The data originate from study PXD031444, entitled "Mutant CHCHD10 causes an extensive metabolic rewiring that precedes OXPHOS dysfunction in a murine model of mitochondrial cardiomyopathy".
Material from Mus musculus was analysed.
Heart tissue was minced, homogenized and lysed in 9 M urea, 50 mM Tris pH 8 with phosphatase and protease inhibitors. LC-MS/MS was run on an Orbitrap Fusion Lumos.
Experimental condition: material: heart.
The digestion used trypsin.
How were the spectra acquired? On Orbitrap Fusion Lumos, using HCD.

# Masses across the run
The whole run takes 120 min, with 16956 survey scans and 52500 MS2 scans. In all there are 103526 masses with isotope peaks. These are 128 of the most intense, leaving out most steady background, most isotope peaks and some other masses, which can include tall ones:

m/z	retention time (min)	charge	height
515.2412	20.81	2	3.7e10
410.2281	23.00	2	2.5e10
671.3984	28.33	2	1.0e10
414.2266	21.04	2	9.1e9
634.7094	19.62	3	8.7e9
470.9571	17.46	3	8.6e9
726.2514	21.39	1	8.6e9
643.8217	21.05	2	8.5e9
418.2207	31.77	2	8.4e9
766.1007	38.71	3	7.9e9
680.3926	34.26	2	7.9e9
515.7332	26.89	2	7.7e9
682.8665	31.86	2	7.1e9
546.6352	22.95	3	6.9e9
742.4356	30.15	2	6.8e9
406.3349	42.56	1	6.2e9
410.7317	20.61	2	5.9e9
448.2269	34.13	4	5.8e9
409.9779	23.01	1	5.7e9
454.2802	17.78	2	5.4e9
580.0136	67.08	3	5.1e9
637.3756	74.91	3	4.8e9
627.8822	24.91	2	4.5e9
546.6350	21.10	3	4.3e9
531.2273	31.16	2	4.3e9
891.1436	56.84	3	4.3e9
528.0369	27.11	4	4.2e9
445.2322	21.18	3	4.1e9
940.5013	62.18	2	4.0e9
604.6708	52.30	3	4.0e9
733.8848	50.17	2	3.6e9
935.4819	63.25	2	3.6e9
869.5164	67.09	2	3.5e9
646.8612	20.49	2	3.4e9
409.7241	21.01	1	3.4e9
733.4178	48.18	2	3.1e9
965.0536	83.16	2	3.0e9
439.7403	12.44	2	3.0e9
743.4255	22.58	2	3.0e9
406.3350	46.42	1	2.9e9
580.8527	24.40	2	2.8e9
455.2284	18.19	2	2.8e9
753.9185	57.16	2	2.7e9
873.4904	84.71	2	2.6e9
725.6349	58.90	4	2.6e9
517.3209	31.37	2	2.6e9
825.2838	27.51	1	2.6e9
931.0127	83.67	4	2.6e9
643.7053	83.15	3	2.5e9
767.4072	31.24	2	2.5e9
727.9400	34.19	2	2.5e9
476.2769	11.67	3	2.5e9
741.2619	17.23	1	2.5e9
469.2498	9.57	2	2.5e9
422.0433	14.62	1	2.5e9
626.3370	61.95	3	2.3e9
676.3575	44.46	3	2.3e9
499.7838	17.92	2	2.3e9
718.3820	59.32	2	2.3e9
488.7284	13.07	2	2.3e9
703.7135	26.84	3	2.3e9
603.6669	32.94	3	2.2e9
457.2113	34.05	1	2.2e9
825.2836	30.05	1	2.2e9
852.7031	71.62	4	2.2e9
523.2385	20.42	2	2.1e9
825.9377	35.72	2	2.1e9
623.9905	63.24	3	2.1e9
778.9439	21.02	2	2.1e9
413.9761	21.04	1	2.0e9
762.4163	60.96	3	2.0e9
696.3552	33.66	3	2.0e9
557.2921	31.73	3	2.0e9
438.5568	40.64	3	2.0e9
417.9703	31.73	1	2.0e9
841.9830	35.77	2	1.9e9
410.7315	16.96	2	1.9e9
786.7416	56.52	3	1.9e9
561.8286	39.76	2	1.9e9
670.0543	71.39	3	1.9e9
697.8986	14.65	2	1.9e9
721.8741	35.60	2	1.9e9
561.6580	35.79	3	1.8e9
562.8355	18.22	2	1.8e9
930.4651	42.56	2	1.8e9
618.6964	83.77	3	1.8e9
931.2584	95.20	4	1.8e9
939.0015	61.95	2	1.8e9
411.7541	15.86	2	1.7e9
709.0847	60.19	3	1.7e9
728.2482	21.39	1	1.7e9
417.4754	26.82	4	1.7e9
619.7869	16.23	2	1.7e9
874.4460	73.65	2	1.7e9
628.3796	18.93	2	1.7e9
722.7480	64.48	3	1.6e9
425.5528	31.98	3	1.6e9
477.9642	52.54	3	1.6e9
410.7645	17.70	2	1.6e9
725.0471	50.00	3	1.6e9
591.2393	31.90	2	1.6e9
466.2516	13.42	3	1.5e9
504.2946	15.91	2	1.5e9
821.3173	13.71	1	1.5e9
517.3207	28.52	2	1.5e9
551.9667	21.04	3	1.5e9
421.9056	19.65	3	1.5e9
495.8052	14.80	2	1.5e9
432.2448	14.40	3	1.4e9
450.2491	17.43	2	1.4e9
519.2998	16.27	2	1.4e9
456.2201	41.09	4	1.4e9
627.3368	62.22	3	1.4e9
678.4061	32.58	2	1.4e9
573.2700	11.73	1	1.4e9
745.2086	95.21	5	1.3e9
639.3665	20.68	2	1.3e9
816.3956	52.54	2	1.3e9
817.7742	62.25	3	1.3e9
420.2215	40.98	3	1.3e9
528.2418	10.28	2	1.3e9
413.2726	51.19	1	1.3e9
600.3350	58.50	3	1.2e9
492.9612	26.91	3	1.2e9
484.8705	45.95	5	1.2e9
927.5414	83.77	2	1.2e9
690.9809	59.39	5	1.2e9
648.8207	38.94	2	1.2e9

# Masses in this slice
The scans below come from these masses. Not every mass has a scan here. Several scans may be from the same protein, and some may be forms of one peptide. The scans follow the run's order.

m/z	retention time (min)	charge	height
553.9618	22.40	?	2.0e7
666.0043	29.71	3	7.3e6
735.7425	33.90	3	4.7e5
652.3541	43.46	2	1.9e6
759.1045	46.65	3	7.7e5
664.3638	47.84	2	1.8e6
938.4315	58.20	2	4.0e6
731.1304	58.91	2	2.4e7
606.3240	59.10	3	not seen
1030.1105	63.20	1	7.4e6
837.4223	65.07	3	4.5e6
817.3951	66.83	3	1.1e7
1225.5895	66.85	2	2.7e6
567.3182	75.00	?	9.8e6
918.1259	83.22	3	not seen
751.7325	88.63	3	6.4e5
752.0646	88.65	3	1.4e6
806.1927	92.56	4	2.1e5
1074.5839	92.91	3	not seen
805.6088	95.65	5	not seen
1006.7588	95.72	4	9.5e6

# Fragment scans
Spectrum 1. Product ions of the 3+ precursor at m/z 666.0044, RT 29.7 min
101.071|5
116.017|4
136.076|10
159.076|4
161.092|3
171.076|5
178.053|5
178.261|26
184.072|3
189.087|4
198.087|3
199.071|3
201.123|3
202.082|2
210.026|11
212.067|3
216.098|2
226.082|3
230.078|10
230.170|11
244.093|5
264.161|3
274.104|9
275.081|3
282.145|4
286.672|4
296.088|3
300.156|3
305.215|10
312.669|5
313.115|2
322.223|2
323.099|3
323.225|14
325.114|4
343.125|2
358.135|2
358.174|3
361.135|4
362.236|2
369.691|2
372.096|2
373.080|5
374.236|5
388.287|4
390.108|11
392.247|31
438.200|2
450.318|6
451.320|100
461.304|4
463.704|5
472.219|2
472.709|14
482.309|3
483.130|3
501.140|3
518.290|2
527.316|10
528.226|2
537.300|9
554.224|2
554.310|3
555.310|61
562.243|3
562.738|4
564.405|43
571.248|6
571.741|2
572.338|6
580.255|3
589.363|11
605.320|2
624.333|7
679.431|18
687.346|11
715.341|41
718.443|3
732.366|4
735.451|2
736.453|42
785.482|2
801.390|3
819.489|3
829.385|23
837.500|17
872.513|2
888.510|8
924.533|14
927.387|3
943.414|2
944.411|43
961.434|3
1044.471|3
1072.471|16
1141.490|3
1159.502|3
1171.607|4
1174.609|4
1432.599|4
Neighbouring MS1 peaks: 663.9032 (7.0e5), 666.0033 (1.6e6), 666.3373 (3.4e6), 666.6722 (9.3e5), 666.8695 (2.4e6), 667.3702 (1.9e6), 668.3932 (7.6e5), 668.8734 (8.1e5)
Assigned peaks: y1 +K[TMTpro] (451.320), y2 +I (564.405), y3 +D (679.431), y4 +G (736.453), y5 +T (837.500), y6 +S (924.533), b1 +[TMTpro]-S (392.247), b2 +Y (555.310), b3 +C[Carbamidomethyl] (715.341), b4 +N (829.385), b5 +D (944.411), b6 +Q (1072.471), b7 +S (1159.502), b10 +TGD (1432.599), y4-H2O (718.443), y5-H2O (819.489), y7-NH3++ (518.290), b2-H2O (537.300), b5-NH3 (927.387), b7-H2O (1141.490), a2 (527.316), a3 (687.346), a4 (801.390), a6 (1044.471), internal TG (159.076), internal ST-CO (161.092), internal ST-H2O (171.076), internal ST (189.087), internal QS-H2O (198.087), internal ND-CO (202.082), internal QS (216.098), internal ND (230.078), internal DQ (244.093), internal TGD (274.104), internal C[Carbamidomethyl]N (275.081), internal NDQ (358.135), internal STGD (361.135), internal C[Carbamidomethyl]ND (390.108), imm Q (101.071), imm Y (136.076), tag ion (305.215)
Rank 1: [TMTpro]-SYC[Carbamidomethyl]NDQSTGDIK[TMTpro], probability 99%
From: Hypoxanthine-guanine phosphoribosyltransferase (Hprt1, P00493)

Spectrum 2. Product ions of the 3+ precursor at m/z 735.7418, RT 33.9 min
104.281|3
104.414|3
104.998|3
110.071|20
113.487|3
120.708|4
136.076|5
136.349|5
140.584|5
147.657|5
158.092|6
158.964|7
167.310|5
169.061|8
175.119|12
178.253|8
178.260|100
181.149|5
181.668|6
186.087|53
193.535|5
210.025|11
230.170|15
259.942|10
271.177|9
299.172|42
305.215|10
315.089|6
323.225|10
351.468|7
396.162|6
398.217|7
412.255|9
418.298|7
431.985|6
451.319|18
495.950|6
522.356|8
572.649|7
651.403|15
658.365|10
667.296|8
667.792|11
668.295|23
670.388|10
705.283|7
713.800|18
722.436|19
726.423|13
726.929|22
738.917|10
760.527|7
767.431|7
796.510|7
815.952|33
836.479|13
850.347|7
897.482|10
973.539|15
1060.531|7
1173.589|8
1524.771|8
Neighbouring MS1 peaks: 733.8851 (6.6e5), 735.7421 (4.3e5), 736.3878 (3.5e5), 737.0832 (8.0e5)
Assigned peaks: y1 +K[TMTpro] (451.319), y2 +A (522.356), y3 +E (651.403), y4 +A (722.436), y5 +N (836.479), y6 +H (973.539), y10++ (670.388), y11++ +H (738.917), y12++ +G (767.431), y13++ +P (815.952), y14++ +Y (897.482), b2 +AN (186.087), b3 +I (299.172), b4 +I (412.255), b2-NH3 (169.061), a2 (158.092), a3 (271.177), imm H (110.071), imm Y (136.076), tag ion (305.215)
Rank 1: ANIIYPGHGPVIHNAEAK[TMTpro], probability 99%
From: Endoribonuclease LACTB2 (Lactb2, Q99KR3)

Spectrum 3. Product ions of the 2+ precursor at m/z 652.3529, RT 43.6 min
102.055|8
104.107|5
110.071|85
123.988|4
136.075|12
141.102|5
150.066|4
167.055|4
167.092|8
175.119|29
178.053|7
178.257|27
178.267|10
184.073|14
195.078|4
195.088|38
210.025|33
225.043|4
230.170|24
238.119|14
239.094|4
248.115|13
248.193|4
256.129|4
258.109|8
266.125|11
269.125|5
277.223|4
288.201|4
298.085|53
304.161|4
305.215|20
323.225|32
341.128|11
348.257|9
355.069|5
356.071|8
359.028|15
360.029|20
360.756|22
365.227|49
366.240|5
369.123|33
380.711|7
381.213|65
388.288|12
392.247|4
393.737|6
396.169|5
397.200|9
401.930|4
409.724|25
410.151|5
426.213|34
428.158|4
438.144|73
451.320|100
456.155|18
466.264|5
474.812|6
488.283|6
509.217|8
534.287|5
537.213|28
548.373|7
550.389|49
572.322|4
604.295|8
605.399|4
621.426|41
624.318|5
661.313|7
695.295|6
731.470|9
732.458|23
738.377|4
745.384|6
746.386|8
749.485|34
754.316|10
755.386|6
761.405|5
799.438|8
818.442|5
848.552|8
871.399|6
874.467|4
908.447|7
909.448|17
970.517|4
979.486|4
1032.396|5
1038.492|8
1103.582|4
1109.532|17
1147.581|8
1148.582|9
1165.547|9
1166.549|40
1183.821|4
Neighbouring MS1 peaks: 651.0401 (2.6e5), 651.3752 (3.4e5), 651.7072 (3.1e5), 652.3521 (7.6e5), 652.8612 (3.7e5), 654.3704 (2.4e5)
Assigned peaks: none made
Rank 1: no reliable match

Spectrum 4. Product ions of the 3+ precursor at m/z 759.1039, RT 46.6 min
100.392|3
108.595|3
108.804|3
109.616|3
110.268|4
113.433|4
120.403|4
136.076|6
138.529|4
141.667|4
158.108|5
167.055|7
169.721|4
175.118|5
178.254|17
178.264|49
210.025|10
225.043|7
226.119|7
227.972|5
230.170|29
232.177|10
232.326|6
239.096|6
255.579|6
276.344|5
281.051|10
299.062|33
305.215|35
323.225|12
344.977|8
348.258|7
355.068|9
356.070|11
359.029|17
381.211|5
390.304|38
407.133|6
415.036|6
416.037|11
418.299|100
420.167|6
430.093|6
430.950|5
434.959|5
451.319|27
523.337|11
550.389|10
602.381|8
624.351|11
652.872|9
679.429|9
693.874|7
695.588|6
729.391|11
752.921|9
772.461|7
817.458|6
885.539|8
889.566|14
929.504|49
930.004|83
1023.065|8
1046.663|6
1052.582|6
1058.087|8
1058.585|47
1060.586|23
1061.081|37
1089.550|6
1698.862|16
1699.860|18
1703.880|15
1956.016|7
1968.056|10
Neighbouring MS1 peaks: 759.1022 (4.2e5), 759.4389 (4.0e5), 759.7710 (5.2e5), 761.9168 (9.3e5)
Assigned peaks: y1 +K[TMTpro] (451.319), y2 +V (550.389), y3 +E (679.429), y5 +PI (889.566), y6++ +R (523.337), y14++ (929.504), b1 +[TMTpro]-L (418.299), b4 +PQE (772.461), b10++ (693.874), a1 (390.304), tag ion (305.215), y14++ iso1 (930.004)
Rank 1: [TMTpro]-LPQETAGNDRPIEVK[TMTpro], probability 99%
From: Protein phosphatase 1 regulatory subunit 3A (Ppp1r3a, Q99MR9)

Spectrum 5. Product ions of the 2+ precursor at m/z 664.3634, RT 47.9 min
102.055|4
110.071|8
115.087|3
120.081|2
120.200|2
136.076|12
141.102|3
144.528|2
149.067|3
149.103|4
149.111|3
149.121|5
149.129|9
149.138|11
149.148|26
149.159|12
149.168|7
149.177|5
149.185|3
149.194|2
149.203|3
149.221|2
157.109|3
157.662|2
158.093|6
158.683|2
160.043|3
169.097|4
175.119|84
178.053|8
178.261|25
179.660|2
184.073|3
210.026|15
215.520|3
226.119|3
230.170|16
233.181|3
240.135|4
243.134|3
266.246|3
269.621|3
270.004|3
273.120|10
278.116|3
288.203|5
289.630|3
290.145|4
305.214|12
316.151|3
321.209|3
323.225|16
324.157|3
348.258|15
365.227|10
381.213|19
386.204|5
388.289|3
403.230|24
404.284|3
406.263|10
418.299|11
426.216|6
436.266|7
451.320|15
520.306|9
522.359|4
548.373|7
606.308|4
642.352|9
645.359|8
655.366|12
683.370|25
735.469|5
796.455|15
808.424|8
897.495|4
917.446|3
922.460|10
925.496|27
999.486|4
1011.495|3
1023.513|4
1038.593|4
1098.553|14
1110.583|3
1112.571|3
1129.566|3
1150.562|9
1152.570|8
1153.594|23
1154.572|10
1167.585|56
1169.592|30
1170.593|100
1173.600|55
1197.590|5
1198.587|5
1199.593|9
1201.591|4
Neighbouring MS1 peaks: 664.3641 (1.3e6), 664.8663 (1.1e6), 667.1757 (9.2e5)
Assigned peaks: y1 +R (175.119), y2 +D (290.145), y3 +L (403.230), y5 +LE (645.359), y6 +Y (808.424), y7 +N (922.460), b1 +[TMTpro]-T (406.263), b2 +N (520.306), b3 +Y (683.370), b4 +L (796.455), b5 +E (925.496), b6 +L (1038.593), y1-H2O (157.109), y1-NH3 (158.093), y2-NH3 (273.120), y3-NH3 (386.204), prec-H2O++ (655.366), imm E (102.055), imm Y (136.076), tag ion (305.214)
Rank 1: [TMTpro]-TNYLELDR, probability 99%
From: Syntaxin-binding protein 3 (Stxbp3, Q60770)

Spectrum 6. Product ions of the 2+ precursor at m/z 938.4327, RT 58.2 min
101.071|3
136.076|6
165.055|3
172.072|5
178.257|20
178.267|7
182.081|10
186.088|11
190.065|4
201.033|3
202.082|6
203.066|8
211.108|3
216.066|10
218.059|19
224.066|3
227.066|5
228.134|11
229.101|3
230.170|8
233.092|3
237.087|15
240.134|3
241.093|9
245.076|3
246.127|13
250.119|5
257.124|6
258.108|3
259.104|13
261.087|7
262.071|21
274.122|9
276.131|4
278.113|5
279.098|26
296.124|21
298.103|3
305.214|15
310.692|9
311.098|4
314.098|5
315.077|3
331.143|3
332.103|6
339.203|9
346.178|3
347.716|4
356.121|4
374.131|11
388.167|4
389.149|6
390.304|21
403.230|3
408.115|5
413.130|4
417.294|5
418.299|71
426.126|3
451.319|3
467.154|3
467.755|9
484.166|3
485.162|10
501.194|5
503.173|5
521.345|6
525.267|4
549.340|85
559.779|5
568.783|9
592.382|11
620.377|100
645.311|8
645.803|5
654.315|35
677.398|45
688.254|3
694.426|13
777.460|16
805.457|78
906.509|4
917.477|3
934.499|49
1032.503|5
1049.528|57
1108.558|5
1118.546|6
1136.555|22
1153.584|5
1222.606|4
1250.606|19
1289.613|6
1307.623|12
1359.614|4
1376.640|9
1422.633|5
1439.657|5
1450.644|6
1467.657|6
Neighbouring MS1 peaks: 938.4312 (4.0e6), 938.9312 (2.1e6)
Assigned peaks: y1 +Y (182.081), y2 +N (296.124), b1 +[TMTpro]-L (418.299), b2 +M (549.340), b3 +A (620.377), b4 +G (677.398), b5 +Q (805.457), b6 +E (934.499), b7 +D (1049.528), b8 +S (1136.555), b9 +N (1250.606), b10 +G (1307.623), b11 +C[Carbamidomethyl] (1467.657), y2-H2O (278.113), y2-NH3 (279.098), b6-NH3 (917.477), b7-NH3 (1032.503), b8-H2O (1118.546), b10-H2O (1289.613), a1 (390.304), a2 (521.345), a3 (592.382), a5 (777.460), a6 (906.509), a8 (1108.558), a9 (1222.606), a11 (1439.657), internal NG (172.072), internal GQ (186.088), internal GC[Carbamidomethyl]-CO (190.065), internal SN (202.082), internal DS (203.066), internal GC[Carbamidomethyl] (218.059), internal ED-H2O (227.066), internal IN (228.134), internal SNG-H2O (241.093), internal ED (245.076), internal C[Carbamidomethyl]I-CO (246.127), internal AGQ (257.124), internal QE (258.108), internal SNG (259.104), internal C[Carbamidomethyl]I (274.122), internal GC[Carbamidomethyl]I (331.143), internal NGC[Carbamidomethyl] (332.103), internal DSNG (374.131), internal C[Carbamidomethyl]IN (388.167), imm Q (101.071), imm Y (136.076), tag ion (305.214)
Rank 1: [TMTpro]-LMAGQEDSNGC[Carbamidomethyl]INY, probability 99%
From: Myosin light chain 3 (Myl3, P09542)

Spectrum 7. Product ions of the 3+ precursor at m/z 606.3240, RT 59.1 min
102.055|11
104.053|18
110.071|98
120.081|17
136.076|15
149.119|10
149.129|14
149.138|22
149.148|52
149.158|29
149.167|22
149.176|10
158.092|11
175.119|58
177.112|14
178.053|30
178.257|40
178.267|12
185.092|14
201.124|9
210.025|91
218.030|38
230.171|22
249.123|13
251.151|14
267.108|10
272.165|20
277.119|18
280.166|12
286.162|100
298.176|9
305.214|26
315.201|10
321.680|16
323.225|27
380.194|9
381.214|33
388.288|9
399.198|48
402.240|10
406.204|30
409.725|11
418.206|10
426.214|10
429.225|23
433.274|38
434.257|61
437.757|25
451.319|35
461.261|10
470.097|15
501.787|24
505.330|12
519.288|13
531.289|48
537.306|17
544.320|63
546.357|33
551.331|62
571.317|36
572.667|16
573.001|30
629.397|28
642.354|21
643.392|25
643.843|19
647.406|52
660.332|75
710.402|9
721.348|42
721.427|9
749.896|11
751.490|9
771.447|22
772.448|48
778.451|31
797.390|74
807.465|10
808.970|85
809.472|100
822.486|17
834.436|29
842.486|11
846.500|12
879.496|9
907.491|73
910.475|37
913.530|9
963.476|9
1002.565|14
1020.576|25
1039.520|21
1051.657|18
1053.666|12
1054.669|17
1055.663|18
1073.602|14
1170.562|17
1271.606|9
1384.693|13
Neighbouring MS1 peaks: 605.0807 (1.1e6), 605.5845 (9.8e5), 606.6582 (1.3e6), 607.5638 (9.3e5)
Assigned peaks: y1 +R (175.119), y3 +QD (418.206), y4 +L (531.289), y5 +E (660.332), y6 +H (797.390), y6++ (399.198), y7 +L (910.475), y8 +E (1039.520), y9 +M (1170.562), y10 +T (1271.606), y11 +L (1384.693), b1 +[TMTpro]-Q (433.274), b2 +L (546.357), b3 +T (647.406), b4 +M (778.451), b5 +E (907.491), b6 +L (1020.576), b8++ +HE (643.843), y1-NH3 (158.092), b3-H2O (629.397), b6-H2O (1002.565), a5 (879.496), internal ELH (380.194), imm E (102.055), imm M (104.053), imm H (110.071), tag ion (305.214)
Rank 1: [TMTpro]-QLTMELHELQDR, probability 99%
From: Trafficking protein, kinesin binding 2 (Trak2, Q6P9N8)

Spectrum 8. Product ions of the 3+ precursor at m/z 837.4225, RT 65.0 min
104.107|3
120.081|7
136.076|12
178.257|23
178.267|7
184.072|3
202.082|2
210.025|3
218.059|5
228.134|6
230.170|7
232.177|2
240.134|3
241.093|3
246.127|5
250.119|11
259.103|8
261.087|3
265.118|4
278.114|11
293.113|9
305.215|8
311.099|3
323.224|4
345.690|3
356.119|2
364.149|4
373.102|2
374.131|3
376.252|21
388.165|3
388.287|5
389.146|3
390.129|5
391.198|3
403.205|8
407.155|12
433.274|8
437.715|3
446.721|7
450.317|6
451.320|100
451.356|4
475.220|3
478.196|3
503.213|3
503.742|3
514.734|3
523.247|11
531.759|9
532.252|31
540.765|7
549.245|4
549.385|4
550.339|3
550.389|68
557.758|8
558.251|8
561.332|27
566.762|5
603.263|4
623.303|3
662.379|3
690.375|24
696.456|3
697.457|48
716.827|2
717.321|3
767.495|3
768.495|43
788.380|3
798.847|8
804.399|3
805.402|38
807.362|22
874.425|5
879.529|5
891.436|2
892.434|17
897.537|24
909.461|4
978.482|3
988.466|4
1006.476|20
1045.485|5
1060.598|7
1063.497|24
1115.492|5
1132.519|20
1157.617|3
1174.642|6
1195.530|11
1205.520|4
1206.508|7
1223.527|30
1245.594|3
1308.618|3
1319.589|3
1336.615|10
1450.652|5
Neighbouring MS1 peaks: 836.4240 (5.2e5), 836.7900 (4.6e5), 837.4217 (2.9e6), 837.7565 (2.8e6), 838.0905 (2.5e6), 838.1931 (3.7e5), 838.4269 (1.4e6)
Assigned peaks: y1 +K[TMTpro] (451.320), y2 +V (550.389), y3 +F (697.457), y4 +A (768.495), y5 +E (897.537), y6 +Y (1060.598), y7 +N (1174.642), b1 +[TMTpro]-A (376.252), b2 +G (433.274), b3 +Q (561.332), b4 +E (690.375), b5 +D (805.402), b6 +S (892.434), b7 +N (1006.476), b8 +G (1063.497), b9 +C[Carbamidomethyl] (1223.527), b10 +I (1336.615), b11 +N (1450.652), y5-H2O (879.529), y7-NH3 (1157.617), b5-NH3 (788.380), b6-H2O (874.425), b7-H2O (988.466), b8-H2O (1045.485), b9-H2O (1205.520), b9-NH3 (1206.508), b10-NH3 (1319.589), a4 (662.379), a7 (978.482), a9 (1195.530), a10 (1308.618), internal SN-H2O (184.072), internal SN (202.082), internal GC[Carbamidomethyl] (218.059), internal IN (228.134), internal SNG-H2O (241.093), internal NY-CO (250.119), internal SNG (259.103), internal YE-CO (265.118), internal NY (278.114), internal YE (293.113), internal YEA (364.149), internal DSNG (374.131), internal C[Carbamidomethyl]IN (388.165), internal NYE-H2O (389.146), internal INY (391.198), internal NYE (407.155), internal NYEA (478.196), imm F (120.081), imm Y (136.076), tag ion (305.215)
Rank 1: [TMTpro]-AGQEDSNGC[Carbamidomethyl]INYEAFVK[TMTpro], probability 99%
From: Myosin light chain 3 (Myl3, P09542) (or a close relative)

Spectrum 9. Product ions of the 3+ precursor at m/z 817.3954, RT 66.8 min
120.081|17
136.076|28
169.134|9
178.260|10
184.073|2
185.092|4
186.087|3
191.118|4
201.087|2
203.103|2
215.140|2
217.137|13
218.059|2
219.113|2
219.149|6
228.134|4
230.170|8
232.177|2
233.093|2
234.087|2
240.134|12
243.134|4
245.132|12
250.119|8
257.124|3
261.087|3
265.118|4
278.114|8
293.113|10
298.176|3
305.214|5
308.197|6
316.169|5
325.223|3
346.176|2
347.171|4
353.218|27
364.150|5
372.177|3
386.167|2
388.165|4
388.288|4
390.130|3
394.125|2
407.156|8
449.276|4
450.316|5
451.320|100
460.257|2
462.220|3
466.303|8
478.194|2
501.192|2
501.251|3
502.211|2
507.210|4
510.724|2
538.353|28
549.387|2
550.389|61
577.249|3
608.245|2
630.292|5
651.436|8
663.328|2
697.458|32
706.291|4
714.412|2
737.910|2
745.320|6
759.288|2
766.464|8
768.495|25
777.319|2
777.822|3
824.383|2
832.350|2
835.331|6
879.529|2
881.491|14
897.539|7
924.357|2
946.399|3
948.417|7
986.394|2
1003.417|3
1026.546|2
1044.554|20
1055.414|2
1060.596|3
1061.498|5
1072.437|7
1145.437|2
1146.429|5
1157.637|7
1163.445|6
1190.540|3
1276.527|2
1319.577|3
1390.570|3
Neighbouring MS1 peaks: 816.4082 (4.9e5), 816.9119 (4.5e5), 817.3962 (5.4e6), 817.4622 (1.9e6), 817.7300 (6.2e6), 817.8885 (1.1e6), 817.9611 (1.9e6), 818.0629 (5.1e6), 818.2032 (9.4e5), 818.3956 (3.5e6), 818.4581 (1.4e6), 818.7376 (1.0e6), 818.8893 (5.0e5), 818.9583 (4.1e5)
Compared with scan 8, this peptide measures about 60.08 Da lighter. Recurring here: scan 8's y1, y2, y3, y4, y5 and y6. Shifted by that mass: that scan's b1 to 316.169 (b3 here), b3 to 501.251 (b5 here), b4 to 630.292 (b6 here), b5 to 745.320 (b7 here), b6 to 832.350 (b8 here).
Assigned peaks: y1 +K[TMTpro] (451.320), y2 +V (550.389), y3 +F (697.458), y4 +A (768.495), y5 +E (897.539), y5++ (449.276), y6 +Y (1060.596), b2 +LM (245.132), b3 +A (316.169), b5 +GQ (501.251), b6 +E (630.292), b7 +D (745.320), b8 +S (832.350), b9 +N (946.399), b10 +G (1003.417), b11 +C[Carbamidomethyl] (1163.445), b12 +I (1276.527), b13 +N (1390.570), y5-H2O (879.529), b10-NH3 (986.394), b11-H2O (1145.437), b11-NH3 (1146.429), a2 (217.137), internal GQ (186.087), internal AF-CO (191.118), internal EA (201.087), internal GC[Carbamidomethyl] (218.059), internal AF (219.113), internal IN (228.134), internal NY-CO (250.119), internal AGQ (257.124), internal YE-CO (265.118), internal NY (278.114), internal YE (293.113), internal YEA (364.150), internal AGQE (386.167), internal C[Carbamidomethyl]IN (388.165), internal NYE (407.156), internal NYEA (478.194), imm F (120.081), imm Y (136.076), tag ion (305.214)
Rank 1: LMAGQEDSNGC[Carbamidomethyl]INYEAFVK[TMTpro], probability 99%
From: Myosin light chain 3 (Myl3, P09542)

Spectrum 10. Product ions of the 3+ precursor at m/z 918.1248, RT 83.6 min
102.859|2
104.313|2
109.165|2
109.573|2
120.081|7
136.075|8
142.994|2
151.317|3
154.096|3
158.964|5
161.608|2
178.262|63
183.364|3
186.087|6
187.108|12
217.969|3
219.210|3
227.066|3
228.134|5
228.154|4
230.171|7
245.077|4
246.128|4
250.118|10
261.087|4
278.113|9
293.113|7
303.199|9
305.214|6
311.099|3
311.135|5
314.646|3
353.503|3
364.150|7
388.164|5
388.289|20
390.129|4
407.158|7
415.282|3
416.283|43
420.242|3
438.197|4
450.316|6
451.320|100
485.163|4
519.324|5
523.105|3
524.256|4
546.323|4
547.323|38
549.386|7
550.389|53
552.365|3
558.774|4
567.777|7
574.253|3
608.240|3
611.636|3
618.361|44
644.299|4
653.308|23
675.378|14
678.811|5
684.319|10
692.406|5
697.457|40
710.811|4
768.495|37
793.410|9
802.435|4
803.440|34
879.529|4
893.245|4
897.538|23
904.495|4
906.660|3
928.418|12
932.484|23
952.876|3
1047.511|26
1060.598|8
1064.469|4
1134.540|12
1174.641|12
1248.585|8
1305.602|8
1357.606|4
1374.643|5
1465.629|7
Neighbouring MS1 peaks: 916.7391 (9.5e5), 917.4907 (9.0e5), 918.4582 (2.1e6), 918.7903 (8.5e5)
Assigned peaks: none made
Rank 1: none found

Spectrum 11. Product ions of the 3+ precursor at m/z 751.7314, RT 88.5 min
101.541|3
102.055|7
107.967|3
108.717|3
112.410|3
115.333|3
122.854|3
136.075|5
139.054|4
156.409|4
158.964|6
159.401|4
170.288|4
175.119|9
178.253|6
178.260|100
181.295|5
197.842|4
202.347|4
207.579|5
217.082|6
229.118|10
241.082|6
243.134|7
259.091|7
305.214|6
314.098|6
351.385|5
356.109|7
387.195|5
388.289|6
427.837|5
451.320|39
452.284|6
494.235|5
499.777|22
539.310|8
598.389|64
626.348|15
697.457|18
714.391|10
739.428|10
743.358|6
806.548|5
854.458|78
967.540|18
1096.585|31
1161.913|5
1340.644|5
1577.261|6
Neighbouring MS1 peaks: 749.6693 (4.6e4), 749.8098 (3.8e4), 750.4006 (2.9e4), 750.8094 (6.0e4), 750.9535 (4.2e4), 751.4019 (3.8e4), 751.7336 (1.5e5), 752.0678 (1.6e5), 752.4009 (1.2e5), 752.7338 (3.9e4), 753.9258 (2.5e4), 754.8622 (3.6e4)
Assigned peaks: y1 +K[TMTpro] (451.320), y2 +F (598.389), y3 +V (697.457), b1 +[TMTpro]-F (452.284), b2 +S (539.310), b3 +S (626.348), b4 +L (739.428), b5 +D (854.458), b6 +L (967.540), b7 +E (1096.585), b9 +ED (1340.644), internal SE (217.082), internal LD (229.118), internal EE-H2O (241.082), internal LE (243.134), internal EE (259.091), imm E (102.055), tag ion (305.214)
Rank 1: [TMTpro]-FSSLDLEEDSEVFK[TMTpro], probability 99%
From: PDZ and LIM domain protein 2 (Pdlim2, Q8R1G6)

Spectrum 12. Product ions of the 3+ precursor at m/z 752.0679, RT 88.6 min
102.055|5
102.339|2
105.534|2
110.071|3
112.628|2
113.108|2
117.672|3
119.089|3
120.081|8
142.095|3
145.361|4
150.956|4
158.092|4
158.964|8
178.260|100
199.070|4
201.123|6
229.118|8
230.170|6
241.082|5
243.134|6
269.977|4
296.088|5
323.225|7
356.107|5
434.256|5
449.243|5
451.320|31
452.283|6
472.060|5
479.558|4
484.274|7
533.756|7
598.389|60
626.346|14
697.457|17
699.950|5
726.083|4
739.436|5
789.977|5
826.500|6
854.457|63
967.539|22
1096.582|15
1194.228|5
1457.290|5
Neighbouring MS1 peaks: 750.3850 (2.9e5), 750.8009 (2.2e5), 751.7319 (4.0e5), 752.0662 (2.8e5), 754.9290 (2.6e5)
Assigned peaks: y1 +K[TMTpro] (451.320), y2 +F (598.389), y3 +V (697.457), y4 +E (826.500), b1 +[TMTpro]-F (452.283), b3 +SS (626.346), b4 +L (739.436), b5 +D (854.457), b6 +L (967.539), b7 +E (1096.582), internal SL (201.123), internal LD (229.118), internal LE (243.134), imm E (102.055), imm F (120.081)
Rank 1: [TMTpro]-FSSLDLEEDSEVFK[TMTpro] selected as M+1, probability 99%
From: PDZ and LIM domain protein 2 (Pdlim2, Q8R1G6)

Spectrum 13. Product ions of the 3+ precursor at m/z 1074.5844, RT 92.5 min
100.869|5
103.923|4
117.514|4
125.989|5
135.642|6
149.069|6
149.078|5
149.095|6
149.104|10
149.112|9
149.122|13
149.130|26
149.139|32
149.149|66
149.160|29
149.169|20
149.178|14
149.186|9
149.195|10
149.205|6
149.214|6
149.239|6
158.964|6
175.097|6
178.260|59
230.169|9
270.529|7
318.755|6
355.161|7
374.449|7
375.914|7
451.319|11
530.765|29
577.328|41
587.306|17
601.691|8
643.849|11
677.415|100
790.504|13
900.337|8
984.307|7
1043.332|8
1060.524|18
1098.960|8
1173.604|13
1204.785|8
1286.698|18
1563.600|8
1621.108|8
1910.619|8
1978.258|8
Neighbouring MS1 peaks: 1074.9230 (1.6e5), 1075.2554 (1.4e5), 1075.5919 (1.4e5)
Assigned peaks: y1 +K[TMTpro] (451.319), y3 +PE (677.415), y4 +L (790.504), b3 +[TMTpro]-NSA (577.328), b7 (1060.524), b8 +L (1173.604), b9 +L (1286.698), internal PEQ (355.161)
Rank 1: [TMTpro]-NSAPEQELLLQDTTSVSNSLLPEK[TMTpro], probability 90%
From: Glucose-fructose oxidoreductase domain-containing protein 1 (Gfod1, Q3UHD2)

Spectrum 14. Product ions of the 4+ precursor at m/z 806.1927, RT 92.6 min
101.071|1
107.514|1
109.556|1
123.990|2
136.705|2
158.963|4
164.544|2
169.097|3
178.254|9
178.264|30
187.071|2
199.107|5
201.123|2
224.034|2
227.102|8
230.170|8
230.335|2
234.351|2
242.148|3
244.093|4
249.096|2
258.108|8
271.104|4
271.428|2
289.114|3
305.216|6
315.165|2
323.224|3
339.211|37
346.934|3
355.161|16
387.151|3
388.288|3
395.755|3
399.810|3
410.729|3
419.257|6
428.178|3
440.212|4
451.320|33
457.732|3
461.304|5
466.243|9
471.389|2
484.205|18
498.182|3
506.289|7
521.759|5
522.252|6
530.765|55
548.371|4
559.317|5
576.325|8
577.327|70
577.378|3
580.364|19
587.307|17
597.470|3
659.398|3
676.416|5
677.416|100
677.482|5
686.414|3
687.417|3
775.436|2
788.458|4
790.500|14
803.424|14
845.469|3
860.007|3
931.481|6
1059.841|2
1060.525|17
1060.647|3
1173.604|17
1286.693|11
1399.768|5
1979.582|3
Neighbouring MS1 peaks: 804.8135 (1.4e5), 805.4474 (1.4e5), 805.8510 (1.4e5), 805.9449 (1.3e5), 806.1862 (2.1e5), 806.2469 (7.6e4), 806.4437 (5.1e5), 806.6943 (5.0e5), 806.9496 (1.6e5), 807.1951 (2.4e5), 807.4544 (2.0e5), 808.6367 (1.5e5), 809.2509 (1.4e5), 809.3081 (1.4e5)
The same neutral mass as scan 13, in a different charge state and at about the same time. Shared peaks include scan 13's b3, b7, b8, b9, y1, y3 and y4.
Assigned peaks: y1 +K[TMTpro] (451.320), y2 +E (580.364), y3 +P (677.416), y3++ (339.211), y4 +L (790.500), y4++ (395.755), b1 +[TMTpro]-N (419.257), b2 +S (506.289), b3 +A (577.327), b5 +PE (803.424), b6 +Q (931.481), b7 +E (1060.525), b8 +L (1173.604), b9 +L (1286.693), b10 +L (1399.768), b3-H2O (559.317), internal AP (169.097), internal PE-CO (199.107), internal SL (201.123), internal PE (227.102), internal LQ (242.148), internal QD (244.093), internal EQ (258.108), internal SNS-H2O (271.104), internal SNS (289.114), internal NSL (315.165), internal PEQ (355.161), internal EQE (387.151), internal PEQE (484.205), imm Q (101.071), tag ion (305.216)
Rank 1: [TMTpro]-NSAPEQELLLQDTTSVSNSLLPEK[TMTpro], probability 99%
From: Glucose-fructose oxidoreductase domain-containing protein 1 (Gfod1, Q3UHD2)

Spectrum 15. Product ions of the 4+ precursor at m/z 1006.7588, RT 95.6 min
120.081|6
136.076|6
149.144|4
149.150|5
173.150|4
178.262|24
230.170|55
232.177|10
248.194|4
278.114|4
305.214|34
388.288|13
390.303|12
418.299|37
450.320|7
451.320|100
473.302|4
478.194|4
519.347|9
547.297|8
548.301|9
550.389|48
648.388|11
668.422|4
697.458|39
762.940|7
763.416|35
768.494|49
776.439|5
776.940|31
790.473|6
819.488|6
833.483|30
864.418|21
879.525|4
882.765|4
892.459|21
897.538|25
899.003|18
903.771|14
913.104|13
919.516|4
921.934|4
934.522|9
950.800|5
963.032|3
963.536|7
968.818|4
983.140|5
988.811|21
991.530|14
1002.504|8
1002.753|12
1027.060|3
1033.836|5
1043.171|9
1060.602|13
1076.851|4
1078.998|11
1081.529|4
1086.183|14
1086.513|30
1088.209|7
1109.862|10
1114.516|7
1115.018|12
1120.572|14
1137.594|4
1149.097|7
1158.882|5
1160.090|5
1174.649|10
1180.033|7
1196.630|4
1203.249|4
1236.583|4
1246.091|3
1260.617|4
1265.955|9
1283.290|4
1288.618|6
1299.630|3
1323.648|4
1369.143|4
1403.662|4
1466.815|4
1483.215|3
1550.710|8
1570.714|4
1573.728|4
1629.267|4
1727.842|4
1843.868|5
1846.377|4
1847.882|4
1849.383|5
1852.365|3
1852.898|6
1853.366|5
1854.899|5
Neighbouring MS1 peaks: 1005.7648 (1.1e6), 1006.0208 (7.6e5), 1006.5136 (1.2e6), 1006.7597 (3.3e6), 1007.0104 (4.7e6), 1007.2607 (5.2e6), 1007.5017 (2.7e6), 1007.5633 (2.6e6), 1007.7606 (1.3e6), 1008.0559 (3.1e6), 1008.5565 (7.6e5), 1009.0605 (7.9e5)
Assigned peaks: none made
Rank 1: unassigned

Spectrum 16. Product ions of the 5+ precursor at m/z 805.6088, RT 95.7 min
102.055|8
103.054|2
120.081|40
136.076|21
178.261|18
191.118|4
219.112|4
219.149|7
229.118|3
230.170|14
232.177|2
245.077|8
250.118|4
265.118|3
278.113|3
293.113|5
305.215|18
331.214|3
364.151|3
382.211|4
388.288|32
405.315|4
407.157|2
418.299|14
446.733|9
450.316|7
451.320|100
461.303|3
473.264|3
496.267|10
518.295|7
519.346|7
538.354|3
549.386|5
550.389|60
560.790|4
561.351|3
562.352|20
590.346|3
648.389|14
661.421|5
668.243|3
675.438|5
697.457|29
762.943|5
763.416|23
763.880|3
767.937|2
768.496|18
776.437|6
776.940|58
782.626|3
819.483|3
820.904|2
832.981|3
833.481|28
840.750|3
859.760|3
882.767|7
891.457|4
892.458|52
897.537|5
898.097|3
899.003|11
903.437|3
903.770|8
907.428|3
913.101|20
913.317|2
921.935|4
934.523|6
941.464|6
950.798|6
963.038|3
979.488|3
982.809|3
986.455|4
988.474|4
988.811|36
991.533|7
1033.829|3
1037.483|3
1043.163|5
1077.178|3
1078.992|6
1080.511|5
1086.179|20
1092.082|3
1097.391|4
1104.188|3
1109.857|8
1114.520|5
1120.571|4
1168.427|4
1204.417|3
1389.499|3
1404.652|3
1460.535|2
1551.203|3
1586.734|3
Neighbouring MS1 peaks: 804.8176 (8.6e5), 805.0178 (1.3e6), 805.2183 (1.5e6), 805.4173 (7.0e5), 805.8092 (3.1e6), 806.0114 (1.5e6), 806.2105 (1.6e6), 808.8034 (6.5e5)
Compared with scan 8, this peptide measures about 1513.76 Da heavier. The peaks in common include that scan's y1, y2, y3 and y4.
Assigned peaks: y1 +K[TMTpro] (451.320), y2 +V (550.389), y3 +F (697.457), y4 +A (768.496), y10++ (763.880), y11++ +N (820.904), y13++ +DS (921.935), y14++ +E (986.455), y16++ +GQ (1078.992), y17++ +A (1114.520), b1 +[TMTpro]-L (418.299), b2 +T (519.346), b3 +E (648.389), b4 +D (763.416), b5 +E (892.458), b6 +V (991.533), b7 +E (1120.571), b8++ +K[TMTpro] (776.940), b9++ +L (833.481), b10++ +M (899.003), b11++ +A (934.523), b12++ +G (963.038), b8-H2O++ (767.937), internal AF-CO (191.118), internal AF (219.112), internal EV (229.118), internal ED (245.077), internal NY-CO (250.118), internal NY (278.113), internal EK[TMTpro] (562.352), internal VEK[TMTpro] (661.421), internal EK[TMTpro]L (675.438), imm E (102.055), imm F (120.081), imm Y (136.076), tag ion (305.215)
Rank 1: [TMTpro]-LTEDEVEK[TMTpro]LMAGQEDSNGC[Carbamidomethyl]INYEAFVK[TMTpro] and a sodium ion in place of a proton (+21.982 Da), position not fixed by the fragments, probability 90%
From: Myosin light chain 3 (Myl3, P09542)

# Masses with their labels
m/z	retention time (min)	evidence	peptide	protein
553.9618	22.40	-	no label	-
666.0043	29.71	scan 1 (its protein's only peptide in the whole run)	[TMTpro]-SYC[Carbamidomethyl]NDQSTGDIK[TMTpro]	Hprt1 (rests on one peptide)
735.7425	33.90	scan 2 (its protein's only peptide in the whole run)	ANIIYPGHGPVIHNAEAK[TMTpro]	Lactb2 (rests on one peptide)
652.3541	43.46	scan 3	no label	-
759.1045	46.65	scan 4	[TMTpro]-LPQETAGNDRPIEVK[TMTpro]	Ppp1r3a
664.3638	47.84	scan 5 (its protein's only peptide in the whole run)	[TMTpro]-TNYLELDR	Stxbp3 (rests on one peptide)
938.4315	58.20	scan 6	[TMTpro]-LMAGQEDSNGC[Carbamidomethyl]INY	Myl3
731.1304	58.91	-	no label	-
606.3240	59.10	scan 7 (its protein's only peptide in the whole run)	[TMTpro]-QLTMELHELQDR	Trak2 (rests on one peptide)
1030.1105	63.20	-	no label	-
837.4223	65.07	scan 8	[TMTpro]-AGQEDSNGC[Carbamidomethyl]INYEAFVK[TMTpro]	Myl3 (or a close relative)
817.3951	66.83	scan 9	LMAGQEDSNGC[Carbamidomethyl]INYEAFVK[TMTpro]	Myl3
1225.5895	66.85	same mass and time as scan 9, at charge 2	LMAGQEDSNGC[Carbamidomethyl]INYEAFVK[TMTpro]	Myl3
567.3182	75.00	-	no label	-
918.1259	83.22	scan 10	no label	-
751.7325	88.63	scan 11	[TMTpro]-FSSLDLEEDSEVFK[TMTpro]	Pdlim2
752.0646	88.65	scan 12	[TMTpro]-FSSLDLEEDSEVFK[TMTpro] selected as M+1	Pdlim2
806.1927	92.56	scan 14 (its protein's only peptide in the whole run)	[TMTpro]-NSAPEQELLLQDTTSVSNSLLPEK[TMTpro]	Gfod1 (rests on one peptide)
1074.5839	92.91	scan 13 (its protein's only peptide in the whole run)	[TMTpro]-NSAPEQELLLQDTTSVSNSLLPEK[TMTpro]	Gfod1 (rests on one peptide)
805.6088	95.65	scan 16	[TMTpro]-LTEDEVEK[TMTpro]LMAGQEDSNGC[Carbamidomethyl]INYEAFVK[TMTpro] + a sodium ion in place of a proton (+21.982 Da) (site open)	Myl3
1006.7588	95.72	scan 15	no label	-

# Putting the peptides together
- Scans 6, 8, 9 and 16: 4 peptides of Myosin light chain 3 (Myl3, P09542). These scans cover residues 173-199 of its 204 residues. 1 of the peptides could also come from a close relative.